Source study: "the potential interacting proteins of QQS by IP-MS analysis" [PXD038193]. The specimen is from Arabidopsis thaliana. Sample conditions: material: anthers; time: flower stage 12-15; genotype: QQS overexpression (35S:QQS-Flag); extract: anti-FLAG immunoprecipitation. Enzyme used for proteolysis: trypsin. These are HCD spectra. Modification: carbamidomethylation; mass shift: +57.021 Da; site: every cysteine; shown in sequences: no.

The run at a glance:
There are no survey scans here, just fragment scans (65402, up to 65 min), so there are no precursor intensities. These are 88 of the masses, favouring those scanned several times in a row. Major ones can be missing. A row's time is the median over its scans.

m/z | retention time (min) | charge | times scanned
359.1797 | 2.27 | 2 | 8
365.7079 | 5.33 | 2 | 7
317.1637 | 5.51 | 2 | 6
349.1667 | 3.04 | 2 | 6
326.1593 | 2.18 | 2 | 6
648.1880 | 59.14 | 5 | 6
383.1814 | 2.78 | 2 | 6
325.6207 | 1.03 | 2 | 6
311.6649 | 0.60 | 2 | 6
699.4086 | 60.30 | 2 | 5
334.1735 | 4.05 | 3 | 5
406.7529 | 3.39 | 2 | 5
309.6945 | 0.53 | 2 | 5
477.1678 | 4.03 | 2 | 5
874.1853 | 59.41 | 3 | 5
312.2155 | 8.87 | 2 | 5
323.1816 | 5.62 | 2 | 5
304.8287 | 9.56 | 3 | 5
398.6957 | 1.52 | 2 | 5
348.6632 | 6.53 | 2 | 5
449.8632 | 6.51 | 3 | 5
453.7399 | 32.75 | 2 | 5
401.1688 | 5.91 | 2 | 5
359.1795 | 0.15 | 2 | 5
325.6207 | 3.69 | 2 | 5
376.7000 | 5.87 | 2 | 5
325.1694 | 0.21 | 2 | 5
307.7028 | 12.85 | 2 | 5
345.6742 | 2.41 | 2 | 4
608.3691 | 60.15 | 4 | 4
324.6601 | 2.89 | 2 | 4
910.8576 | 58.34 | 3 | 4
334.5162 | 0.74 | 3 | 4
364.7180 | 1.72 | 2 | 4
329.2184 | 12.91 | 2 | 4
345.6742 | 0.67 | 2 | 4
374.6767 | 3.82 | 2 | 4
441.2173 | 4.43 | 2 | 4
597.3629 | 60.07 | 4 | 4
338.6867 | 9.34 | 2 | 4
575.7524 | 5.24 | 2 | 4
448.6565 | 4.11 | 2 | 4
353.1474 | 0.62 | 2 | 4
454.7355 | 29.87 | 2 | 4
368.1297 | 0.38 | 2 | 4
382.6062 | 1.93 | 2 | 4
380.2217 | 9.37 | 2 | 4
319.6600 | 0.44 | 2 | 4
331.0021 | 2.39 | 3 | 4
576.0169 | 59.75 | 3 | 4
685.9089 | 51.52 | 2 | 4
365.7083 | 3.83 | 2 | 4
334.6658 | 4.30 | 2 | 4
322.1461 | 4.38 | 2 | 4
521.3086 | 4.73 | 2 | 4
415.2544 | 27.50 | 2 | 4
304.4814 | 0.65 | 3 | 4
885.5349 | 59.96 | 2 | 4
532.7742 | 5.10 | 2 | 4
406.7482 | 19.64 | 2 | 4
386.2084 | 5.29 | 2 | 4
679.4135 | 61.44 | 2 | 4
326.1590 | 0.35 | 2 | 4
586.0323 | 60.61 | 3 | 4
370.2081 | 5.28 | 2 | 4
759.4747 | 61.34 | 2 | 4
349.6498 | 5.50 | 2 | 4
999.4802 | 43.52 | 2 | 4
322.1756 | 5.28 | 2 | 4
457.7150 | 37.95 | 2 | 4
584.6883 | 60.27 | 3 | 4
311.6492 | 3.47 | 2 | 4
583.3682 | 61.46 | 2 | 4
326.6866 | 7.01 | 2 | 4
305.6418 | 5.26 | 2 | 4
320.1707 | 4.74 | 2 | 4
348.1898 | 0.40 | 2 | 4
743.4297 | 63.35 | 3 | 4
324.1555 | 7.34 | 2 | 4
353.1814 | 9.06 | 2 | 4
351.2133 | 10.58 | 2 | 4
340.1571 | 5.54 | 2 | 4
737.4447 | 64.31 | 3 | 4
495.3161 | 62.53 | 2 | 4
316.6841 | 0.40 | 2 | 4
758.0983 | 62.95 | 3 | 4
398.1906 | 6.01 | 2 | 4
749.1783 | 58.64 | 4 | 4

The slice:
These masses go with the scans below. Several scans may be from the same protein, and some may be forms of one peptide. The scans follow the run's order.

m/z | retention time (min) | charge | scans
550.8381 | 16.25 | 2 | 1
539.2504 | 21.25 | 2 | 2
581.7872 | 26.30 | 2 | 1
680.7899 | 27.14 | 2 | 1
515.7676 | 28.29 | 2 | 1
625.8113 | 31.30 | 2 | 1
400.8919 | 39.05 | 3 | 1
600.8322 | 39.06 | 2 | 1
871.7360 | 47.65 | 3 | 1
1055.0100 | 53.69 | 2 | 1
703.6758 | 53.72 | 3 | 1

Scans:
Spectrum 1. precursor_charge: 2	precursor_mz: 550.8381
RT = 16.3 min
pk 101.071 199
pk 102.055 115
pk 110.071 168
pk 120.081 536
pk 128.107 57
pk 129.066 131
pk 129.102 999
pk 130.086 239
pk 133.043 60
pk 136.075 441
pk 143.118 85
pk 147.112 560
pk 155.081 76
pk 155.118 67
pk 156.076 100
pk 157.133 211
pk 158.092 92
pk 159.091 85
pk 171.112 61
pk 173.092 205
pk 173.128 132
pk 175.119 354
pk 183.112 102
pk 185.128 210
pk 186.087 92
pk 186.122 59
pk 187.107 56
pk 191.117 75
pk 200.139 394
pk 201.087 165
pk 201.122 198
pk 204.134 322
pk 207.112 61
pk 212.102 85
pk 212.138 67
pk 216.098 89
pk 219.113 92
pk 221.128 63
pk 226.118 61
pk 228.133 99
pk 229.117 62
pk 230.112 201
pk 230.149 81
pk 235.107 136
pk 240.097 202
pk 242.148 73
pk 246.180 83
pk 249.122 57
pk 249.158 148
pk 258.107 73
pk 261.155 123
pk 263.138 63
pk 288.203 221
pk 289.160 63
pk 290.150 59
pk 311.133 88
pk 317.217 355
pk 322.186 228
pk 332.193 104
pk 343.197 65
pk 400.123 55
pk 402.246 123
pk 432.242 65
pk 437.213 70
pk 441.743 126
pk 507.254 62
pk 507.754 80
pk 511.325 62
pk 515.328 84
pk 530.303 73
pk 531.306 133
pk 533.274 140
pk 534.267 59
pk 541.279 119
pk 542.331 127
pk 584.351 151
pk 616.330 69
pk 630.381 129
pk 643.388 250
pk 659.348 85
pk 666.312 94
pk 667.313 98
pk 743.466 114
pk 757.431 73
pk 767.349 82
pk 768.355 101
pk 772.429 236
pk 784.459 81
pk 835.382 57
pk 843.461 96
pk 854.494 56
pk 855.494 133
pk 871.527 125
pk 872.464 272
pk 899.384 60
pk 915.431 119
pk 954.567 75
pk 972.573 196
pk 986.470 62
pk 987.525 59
Leading candidate: KTQLVVDAVK [0.99]
Identified fragments:
immonium Q 101.071
y1-H2O 129.102
y1-NH3 130.086
y1 147.112
b2-H2O 212.138
b2 230.149
y2 246.180
y3 317.217
y4 432.242
y5 531.306
parent-NH3^2 542.331
y6 630.381
y7 743.466
b7 784.459
y8-NH3 854.494
b8 855.494
y8 871.527
b9 954.567
y9 972.573
Likely co-fragmented peptide: LSQEGAIINR, 2+, precursor 550.81. Ions: y1 175.119, b2 201.122, y2 289.160, y3 402.246, y4 515.328, y6 643.388, y7 772.429, y9 987.525

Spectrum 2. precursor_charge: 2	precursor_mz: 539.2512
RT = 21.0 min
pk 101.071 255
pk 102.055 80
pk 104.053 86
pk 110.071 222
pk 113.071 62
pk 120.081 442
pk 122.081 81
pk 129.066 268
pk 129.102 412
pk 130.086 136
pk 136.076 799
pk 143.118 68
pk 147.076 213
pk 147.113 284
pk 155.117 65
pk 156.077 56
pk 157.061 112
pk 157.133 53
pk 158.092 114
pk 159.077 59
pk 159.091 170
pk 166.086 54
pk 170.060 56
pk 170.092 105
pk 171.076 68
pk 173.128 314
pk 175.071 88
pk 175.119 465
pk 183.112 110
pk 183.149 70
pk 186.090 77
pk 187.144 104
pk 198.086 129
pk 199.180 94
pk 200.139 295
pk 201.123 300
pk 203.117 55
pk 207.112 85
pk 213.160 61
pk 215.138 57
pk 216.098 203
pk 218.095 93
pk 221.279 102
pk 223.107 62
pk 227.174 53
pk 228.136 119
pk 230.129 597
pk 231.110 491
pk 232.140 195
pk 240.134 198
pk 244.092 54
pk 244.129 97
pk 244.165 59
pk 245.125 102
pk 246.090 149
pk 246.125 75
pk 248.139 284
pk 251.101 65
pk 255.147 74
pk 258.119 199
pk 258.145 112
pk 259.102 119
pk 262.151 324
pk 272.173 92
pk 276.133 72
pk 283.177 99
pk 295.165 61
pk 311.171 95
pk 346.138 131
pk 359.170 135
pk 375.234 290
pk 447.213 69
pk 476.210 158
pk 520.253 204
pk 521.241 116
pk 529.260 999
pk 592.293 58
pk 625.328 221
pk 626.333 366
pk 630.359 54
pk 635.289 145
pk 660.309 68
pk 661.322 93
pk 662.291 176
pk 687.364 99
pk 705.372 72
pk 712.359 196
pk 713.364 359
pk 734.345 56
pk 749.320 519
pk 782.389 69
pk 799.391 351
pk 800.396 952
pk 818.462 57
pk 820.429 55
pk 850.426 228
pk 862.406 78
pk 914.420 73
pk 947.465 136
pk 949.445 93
Leading candidate: GASLSWEDGR [0.99]
Identified fragments:
a2 101.071
immonium E 102.055
b2 129.066
y1-NH3 158.092
immonium W 159.091
y1 175.119
b3-H2O 198.086
b3 216.098
y2 232.140
b4-H2O 311.171
y4 476.210
y5 662.291
y6 749.320
y7 862.406
y8 949.445

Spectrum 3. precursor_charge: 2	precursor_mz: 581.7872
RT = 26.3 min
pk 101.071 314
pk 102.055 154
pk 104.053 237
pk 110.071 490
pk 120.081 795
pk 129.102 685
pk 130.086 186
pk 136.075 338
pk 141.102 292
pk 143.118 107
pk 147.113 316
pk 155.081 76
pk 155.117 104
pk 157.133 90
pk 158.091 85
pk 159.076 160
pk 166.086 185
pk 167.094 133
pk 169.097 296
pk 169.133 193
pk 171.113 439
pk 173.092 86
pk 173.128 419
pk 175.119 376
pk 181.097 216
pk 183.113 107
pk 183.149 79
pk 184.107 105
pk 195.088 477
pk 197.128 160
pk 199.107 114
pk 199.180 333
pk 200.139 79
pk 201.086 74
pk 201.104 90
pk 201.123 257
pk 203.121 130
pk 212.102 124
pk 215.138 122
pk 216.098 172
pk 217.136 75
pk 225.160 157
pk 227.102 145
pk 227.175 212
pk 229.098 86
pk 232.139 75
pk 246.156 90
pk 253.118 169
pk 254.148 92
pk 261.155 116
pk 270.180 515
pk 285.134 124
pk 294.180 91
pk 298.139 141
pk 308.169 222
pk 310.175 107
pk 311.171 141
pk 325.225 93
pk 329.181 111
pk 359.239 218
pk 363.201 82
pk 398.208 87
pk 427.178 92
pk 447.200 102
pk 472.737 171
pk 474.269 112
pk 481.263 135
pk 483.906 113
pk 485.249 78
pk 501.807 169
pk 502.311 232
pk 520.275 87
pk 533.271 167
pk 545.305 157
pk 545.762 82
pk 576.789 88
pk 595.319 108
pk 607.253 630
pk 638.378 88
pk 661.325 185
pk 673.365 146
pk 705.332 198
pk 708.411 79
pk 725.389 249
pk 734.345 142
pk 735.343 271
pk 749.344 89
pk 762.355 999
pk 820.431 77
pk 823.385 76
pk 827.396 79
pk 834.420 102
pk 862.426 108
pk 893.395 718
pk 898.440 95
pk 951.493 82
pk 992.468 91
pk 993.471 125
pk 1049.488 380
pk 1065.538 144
Leading candidate: IGVMGCADIAR [0.99]
Identified fragments:
immonium M 104.053
a2 143.118
y1-NH3 158.091
b2 171.113
y1 175.119
y2 246.156
b3 270.180
y3 359.239
y8^2 447.200
y4 474.269
y5 545.305
y6 705.332
y7 762.355
y8 893.395
y9 992.468
y10 1049.488

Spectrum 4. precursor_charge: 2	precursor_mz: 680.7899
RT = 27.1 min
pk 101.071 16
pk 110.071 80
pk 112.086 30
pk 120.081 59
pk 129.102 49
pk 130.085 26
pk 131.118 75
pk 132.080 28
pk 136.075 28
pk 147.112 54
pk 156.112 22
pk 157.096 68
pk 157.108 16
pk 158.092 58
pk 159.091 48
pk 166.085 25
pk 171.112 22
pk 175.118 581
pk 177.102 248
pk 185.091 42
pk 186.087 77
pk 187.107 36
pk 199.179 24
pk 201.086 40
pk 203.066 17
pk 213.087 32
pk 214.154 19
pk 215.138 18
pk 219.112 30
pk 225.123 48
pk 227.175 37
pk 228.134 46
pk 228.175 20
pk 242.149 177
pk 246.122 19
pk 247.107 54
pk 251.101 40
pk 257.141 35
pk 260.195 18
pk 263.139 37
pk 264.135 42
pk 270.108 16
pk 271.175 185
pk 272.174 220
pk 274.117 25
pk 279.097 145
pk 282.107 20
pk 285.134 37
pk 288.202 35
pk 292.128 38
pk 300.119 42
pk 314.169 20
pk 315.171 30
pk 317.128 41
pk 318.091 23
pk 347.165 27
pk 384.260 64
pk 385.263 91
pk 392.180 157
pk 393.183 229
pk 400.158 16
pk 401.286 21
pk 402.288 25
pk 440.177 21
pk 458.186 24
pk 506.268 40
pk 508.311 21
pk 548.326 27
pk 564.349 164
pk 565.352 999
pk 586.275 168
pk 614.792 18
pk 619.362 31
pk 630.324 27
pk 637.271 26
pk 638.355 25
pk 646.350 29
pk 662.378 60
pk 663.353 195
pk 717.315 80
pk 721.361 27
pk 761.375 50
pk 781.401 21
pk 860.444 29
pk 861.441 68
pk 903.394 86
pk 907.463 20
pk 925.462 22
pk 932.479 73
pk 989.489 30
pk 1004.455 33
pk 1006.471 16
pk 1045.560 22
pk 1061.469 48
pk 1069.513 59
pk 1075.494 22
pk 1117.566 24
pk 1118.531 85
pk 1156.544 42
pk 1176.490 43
Leading candidate: SPDGTWMPCGPR [0.99]
Identified fragments:
immonium R-NH3 112.086
a2 157.096
y1-H2O 157.108
y1-NH3 158.092
immonium W 159.091
y1 175.118
b2 185.091
PDG internal 270.108
y2 272.174
b3-H2O 282.107
b3 300.119
b5-H2O 440.177
b5 458.186
y5 586.275
y11^2 637.271
y6 717.315
y7 903.394
y9 1061.469
y10 1176.490

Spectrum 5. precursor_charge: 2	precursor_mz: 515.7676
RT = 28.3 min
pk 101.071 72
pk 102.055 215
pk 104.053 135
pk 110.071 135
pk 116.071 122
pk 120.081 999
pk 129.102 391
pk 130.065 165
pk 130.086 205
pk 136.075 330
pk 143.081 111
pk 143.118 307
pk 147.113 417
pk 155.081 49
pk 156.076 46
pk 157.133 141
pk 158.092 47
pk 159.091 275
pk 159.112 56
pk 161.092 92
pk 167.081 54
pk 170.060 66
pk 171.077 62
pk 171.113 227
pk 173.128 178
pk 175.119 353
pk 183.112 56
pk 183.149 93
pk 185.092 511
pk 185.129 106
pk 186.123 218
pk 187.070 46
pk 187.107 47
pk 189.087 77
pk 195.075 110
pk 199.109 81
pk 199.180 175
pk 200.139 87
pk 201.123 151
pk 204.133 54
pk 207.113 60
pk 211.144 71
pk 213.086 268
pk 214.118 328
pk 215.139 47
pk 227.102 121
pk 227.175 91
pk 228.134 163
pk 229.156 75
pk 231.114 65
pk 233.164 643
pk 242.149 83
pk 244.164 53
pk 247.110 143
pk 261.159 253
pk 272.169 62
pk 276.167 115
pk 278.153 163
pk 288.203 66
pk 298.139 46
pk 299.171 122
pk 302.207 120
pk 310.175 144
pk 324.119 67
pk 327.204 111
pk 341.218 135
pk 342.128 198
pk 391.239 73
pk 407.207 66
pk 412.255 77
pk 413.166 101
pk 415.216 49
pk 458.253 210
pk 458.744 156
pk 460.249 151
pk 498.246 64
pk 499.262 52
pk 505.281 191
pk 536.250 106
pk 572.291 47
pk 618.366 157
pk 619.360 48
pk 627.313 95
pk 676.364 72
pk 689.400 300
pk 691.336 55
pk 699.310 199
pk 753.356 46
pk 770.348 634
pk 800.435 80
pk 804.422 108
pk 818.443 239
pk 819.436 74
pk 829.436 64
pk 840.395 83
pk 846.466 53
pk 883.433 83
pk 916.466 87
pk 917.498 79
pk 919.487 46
Leading candidate: DPEAINLMK [0.99]
Identified fragments:
immonium E 102.055
immonium M 104.053
y1-H2O 129.102
y1-NH3 130.086
y1 147.113
a2 185.092
b2-H2O 195.075
b2 213.086
y2 278.153
PEA internal 298.139
AIN internal 299.171
b3-H2O 324.119
INL internal 341.218
b3 342.128
y3 391.239
AINL internal 412.255
b4 413.166
y8^2 458.253
y4 505.281
y5 618.366
y6 689.400
y7-H2O 800.435
y7 818.443

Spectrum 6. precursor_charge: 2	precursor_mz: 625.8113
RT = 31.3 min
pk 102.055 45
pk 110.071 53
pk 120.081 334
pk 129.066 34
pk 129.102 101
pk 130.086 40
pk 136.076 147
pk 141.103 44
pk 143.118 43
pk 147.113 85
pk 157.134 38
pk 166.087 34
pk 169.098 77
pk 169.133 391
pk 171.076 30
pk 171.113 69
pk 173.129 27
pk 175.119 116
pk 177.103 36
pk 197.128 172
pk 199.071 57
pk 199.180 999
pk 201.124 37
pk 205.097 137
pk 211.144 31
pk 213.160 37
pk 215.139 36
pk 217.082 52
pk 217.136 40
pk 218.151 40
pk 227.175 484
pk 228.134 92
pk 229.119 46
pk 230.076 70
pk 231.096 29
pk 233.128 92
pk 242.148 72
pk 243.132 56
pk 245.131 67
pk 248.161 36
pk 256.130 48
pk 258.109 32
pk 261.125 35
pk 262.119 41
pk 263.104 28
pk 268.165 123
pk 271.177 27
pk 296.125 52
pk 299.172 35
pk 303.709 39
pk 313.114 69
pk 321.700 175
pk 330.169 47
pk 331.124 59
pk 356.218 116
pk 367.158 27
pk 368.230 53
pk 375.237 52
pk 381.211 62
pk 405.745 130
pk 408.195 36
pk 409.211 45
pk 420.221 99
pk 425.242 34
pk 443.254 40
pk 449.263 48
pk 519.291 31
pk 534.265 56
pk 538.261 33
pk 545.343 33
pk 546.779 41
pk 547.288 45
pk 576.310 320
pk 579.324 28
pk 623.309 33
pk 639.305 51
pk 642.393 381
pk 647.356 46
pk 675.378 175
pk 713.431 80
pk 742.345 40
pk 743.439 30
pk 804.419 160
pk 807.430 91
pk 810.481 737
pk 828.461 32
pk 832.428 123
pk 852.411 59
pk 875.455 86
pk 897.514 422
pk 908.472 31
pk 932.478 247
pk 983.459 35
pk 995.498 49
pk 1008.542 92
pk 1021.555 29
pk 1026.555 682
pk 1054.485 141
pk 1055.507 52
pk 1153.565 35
Leading candidate: PVAMNVTEFDK [0.85]
Identified fragments:
immonium E 102.055
immonium F 120.081
y1-H2O 129.102
y1-NH3 130.086
y1 147.113
a2 169.133
b2 197.128
b3 268.165
y3 409.211
y4 538.261
y5 639.305
y7 852.411
y8 983.459
y9 1054.485
y10 1153.565

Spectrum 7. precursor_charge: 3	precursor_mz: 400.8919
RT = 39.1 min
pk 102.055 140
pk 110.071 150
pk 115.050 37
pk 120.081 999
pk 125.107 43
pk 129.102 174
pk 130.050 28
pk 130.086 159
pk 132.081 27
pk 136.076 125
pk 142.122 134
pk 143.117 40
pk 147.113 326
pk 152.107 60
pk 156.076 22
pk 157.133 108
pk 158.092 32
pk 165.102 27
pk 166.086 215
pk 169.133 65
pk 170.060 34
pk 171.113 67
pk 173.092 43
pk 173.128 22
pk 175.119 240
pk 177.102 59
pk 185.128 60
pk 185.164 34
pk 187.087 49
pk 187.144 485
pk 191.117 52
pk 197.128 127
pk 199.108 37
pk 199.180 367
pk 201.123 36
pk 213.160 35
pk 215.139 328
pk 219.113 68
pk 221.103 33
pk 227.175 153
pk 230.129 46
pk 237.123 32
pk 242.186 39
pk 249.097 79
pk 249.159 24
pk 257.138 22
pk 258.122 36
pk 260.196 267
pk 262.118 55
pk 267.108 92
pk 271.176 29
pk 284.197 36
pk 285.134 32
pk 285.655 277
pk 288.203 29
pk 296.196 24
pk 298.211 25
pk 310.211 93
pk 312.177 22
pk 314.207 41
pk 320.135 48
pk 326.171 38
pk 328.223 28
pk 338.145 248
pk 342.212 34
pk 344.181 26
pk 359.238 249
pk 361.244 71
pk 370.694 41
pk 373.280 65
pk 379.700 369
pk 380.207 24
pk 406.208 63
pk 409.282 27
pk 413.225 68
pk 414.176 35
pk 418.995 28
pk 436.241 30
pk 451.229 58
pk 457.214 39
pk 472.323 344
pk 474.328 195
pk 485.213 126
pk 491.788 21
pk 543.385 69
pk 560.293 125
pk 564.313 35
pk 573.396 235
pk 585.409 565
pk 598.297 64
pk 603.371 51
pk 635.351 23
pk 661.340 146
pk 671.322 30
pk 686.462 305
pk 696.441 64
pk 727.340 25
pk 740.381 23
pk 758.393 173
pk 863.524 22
Leading candidate: AEHFLETLIK [0.99]
Identified fragments:
immonium E 102.055
immonium H 110.071
immonium F 120.081
y1-H2O 129.102
y1-NH3 130.086
y1 147.113
a2 173.092
y3^2 187.144
y2-H2O 242.186
y2 260.196
TLI-H2O internal 310.211
b3-H2O 320.135
LET-H2O internal 326.171
TLI internal 328.223
b3 338.145
LET internal 344.181
y3 373.280
EHF internal 414.176
y4 474.328
b4 485.213
y8-H2O^2 491.788
b5 598.297
y5 603.371
b6 727.340
y7 863.524
Likely co-fragmented peptide: GGFALPTFTHR, 3+, precursor 401.88. Ions: b2 115.050, y1 175.119, b3 262.118, y2 312.177, y3 413.225, y4 560.293, y5 661.340, y6 758.393

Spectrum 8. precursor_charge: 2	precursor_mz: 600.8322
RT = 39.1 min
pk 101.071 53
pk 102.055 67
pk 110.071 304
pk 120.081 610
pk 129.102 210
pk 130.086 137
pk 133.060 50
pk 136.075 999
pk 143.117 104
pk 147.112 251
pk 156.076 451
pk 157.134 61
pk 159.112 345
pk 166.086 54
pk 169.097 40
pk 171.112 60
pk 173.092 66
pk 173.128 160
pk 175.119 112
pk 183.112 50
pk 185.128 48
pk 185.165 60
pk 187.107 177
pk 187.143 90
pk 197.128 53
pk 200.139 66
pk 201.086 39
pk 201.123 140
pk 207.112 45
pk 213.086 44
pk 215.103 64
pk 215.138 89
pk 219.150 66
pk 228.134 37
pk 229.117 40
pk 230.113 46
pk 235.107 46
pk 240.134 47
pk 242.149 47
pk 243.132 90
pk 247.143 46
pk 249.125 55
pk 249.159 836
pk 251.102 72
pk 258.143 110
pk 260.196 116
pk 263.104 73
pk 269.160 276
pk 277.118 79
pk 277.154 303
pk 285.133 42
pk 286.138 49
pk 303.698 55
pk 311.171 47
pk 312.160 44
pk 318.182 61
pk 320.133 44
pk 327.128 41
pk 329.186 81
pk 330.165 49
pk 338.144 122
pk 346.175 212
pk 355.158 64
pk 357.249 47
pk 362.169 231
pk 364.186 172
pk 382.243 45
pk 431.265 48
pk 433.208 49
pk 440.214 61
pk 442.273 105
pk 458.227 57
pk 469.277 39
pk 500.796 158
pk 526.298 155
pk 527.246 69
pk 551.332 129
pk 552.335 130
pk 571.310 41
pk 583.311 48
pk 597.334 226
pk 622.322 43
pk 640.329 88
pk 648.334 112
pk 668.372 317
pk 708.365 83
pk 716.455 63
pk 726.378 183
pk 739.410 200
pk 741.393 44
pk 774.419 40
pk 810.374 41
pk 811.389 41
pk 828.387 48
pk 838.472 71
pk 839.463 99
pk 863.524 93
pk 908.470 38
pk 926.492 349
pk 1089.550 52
The same neutral mass as scan 7, at another charge and at about the same time. The peaks in common include scan 7's b3, y1, y2 and y7.
Leading candidate: AEHFLETLIK [0.99]
Identified fragments:
immonium E 102.055
immonium H 110.071
immonium F 120.081
y1-H2O 129.102
y1-NH3 130.086
y1 147.112
a2 173.092
b2 201.086
y2 260.196
b3-H2O 320.133
b3 338.144
y8^2 500.796
y6 716.455
b7-H2O 810.374
b7 828.387
y7 863.524

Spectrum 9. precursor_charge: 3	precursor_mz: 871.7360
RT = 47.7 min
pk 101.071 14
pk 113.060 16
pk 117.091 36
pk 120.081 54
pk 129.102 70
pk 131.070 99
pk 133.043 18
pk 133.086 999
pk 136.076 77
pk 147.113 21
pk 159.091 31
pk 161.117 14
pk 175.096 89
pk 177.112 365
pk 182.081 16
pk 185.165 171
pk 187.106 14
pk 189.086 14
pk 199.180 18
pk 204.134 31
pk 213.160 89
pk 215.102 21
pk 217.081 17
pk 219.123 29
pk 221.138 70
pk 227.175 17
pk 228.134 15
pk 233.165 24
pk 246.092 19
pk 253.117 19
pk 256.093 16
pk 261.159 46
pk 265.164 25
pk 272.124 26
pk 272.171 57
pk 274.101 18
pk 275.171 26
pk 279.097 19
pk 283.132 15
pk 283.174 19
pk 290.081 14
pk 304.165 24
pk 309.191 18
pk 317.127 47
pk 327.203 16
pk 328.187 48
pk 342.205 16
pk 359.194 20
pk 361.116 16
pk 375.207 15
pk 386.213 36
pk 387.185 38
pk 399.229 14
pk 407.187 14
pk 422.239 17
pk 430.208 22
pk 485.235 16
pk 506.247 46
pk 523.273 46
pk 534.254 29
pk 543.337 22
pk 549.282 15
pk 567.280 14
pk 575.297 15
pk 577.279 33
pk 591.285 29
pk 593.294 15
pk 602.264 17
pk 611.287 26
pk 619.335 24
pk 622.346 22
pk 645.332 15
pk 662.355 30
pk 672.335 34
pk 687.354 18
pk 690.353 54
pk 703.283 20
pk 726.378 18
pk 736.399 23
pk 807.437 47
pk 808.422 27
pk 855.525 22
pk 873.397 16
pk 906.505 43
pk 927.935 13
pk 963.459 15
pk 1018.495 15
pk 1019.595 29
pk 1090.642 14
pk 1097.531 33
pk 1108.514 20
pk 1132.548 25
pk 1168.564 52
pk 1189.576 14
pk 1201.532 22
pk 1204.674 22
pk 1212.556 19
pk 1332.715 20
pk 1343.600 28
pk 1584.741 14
Leading candidate: IVDACEANGVQIMDGTMWVHNPR [0.99]
Identified fragments:
immonium Q 101.071
immonium C(cam) 133.043
immonium W 159.091
a2 185.165
b2 213.160
y2 272.171
b3 328.187
y3 386.213
y4-NH3 506.247
y4 523.273
y5 622.346
y6 808.422
y16^2 927.935
y17^2 963.459
y9 1097.531
y10 1212.556
y11 1343.600
y13 1584.741

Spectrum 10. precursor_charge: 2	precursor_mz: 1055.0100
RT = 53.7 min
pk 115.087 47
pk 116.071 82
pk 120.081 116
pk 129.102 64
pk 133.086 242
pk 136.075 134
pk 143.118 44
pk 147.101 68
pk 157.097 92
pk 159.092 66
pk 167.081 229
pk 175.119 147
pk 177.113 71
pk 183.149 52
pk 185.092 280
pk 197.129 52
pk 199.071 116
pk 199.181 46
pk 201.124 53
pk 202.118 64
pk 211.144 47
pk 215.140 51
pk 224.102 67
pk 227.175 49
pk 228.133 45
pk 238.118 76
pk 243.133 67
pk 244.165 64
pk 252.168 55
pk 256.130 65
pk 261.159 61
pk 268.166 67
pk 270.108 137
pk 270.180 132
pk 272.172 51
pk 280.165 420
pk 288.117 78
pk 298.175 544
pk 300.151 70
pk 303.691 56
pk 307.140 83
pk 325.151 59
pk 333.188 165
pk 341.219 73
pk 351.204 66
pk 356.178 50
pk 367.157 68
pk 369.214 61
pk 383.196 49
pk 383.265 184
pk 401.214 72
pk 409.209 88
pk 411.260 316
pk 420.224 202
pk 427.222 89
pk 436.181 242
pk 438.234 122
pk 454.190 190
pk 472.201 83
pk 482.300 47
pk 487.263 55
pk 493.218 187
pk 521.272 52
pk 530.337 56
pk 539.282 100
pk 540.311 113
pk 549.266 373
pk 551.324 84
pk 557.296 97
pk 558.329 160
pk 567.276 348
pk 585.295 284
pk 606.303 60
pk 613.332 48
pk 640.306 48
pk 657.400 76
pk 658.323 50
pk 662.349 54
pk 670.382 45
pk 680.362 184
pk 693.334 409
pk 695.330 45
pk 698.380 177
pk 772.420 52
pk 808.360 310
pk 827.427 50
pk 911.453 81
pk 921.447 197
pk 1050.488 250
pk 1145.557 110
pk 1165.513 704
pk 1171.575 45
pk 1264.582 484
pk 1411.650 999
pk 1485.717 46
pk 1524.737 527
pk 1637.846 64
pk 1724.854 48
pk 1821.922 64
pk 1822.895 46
Leading candidate: ESAPSIIFVDEIDSLCGTR [0.99]
Identified fragments:
immonium F 120.081
PS-CO internal 157.097
PS-H2O internal 167.081
y1 175.119
PS internal 185.092
b2-H2O 199.071
II-CO internal 199.181
SI internal 201.124
EI-CO internal 215.140
II internal 227.175
SAP-H2O internal 238.118
EI internal 243.133
SAP internal 256.130
IF internal 261.159
b3-H2O 270.108
PSI-H2O internal 280.165
b3 288.117
PSI internal 298.175
y3 333.188
b4-H2O 367.157
APSI internal 369.214
PSII internal 411.260
b5-H2O 454.190
b5 472.201
y4 493.218
PSIIF internal 558.329
b6-H2O 567.276
y5 606.303
PSIIFV internal 657.400
b7-H2O 680.362
y6 693.334
y7 808.360
b8-H2O 827.427
y16^2 911.453
y8 921.447
y9 1050.488
y10 1165.513
y11 1264.582
y12 1411.650
b14-H2O 1485.717
y13 1524.737
y15 1724.854

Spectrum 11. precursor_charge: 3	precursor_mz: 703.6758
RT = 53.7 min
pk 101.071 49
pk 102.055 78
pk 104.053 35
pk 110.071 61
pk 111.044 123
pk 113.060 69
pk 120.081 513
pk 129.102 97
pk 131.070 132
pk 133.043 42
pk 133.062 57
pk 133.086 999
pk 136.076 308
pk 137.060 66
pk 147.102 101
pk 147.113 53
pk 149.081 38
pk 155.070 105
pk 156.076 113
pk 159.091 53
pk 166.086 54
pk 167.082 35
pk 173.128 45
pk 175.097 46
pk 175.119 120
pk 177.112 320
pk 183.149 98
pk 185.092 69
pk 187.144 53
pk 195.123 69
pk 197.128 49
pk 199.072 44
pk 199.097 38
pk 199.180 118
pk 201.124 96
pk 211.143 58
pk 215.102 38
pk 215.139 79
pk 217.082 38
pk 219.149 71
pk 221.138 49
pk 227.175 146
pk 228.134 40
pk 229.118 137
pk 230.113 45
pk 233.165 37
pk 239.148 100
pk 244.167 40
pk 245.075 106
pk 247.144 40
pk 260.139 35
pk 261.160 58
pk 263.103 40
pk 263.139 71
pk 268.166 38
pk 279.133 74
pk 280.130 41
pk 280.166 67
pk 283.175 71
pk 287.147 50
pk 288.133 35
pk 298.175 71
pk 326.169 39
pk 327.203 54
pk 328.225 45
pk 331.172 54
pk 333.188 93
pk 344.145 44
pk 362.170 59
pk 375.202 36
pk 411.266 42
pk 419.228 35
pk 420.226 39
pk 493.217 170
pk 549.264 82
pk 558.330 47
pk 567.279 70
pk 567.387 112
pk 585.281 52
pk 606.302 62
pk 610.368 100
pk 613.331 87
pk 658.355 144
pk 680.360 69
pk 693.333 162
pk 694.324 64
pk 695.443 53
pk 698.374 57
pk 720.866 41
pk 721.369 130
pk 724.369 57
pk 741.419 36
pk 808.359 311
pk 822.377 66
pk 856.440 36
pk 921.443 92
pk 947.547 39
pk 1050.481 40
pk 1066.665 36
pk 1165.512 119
The same neutral mass as scan 10, in a different charge state and at about the same time. The peaks in common include that scan's y3, y4, y5, y6, y7, y8, y9 and y10.
Leading candidate: ESAPSIIFVDEIDSLCGTR [0.99]
Identified fragments:
a1 102.055
immonium F 120.081
immonium C(cam) 133.043
y1 175.119
b2-H2O 199.072
b2 217.082
PSI-H2O internal 280.166
PSI internal 298.175
y3 333.188
VDE internal 344.145
FVD internal 362.170
y4 493.217
PSIIF internal 558.330
b6-H2O 567.279
b6 585.281
y5 606.302
b7-H2O 680.360
y6 693.333
b7 698.374
y7 808.359
y8 921.443
y9 1050.481
y10 1165.512

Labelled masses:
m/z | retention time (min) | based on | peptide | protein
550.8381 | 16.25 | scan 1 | KTQLVVDAVK | At4g09670
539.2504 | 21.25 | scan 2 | GASLSWEDGR | At4g09670
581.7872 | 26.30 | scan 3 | IGVMGCADIAR | At4g09670
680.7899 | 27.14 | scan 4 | SPDGTWMPCGPR | SKD1
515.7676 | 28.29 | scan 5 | DPEAINLMK | Uncharacterized protein (A0A654EUS8)
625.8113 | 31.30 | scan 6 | PVAMNVTEFDK | At4g09670
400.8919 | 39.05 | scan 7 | AEHFLETLIK | Uncharacterized protein (A0A654EUS8)
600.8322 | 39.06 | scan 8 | AEHFLETLIK | Uncharacterized protein (A0A654EUS8)
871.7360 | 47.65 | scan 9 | IVDACEANGVQIMDGTMWVHNPR | At4g09670
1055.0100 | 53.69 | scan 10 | ESAPSIIFVDEIDSLCGTR | SKD1
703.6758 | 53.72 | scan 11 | ESAPSIIFVDEIDSLCGTR | SKD1

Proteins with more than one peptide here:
- Scans 1, 2, 3, 6 and 9: 5 peptides of Uncharacterized oxidoreductase At4g09670 (At4g09670, Q9SZ83). These scans cover residues 9-19, 103-136, 226-235 and 338-347 of its 362 residues.
- Scans 4, 10 and 11: 2 peptides of Protein SUPPRESSOR OF K(+) TRANSPORT GROWTH DEFECT 1 (SKD1, Q9ZNT0). These scans cover residues 222-240 and 363-374 of its 435 residues.
- Scans 5, 7 and 8: 2 peptides of Uncharacterized protein (At2g21385, A0A654EUS8). These scans cover residues 175-183 and 250-259 of its 330 residues.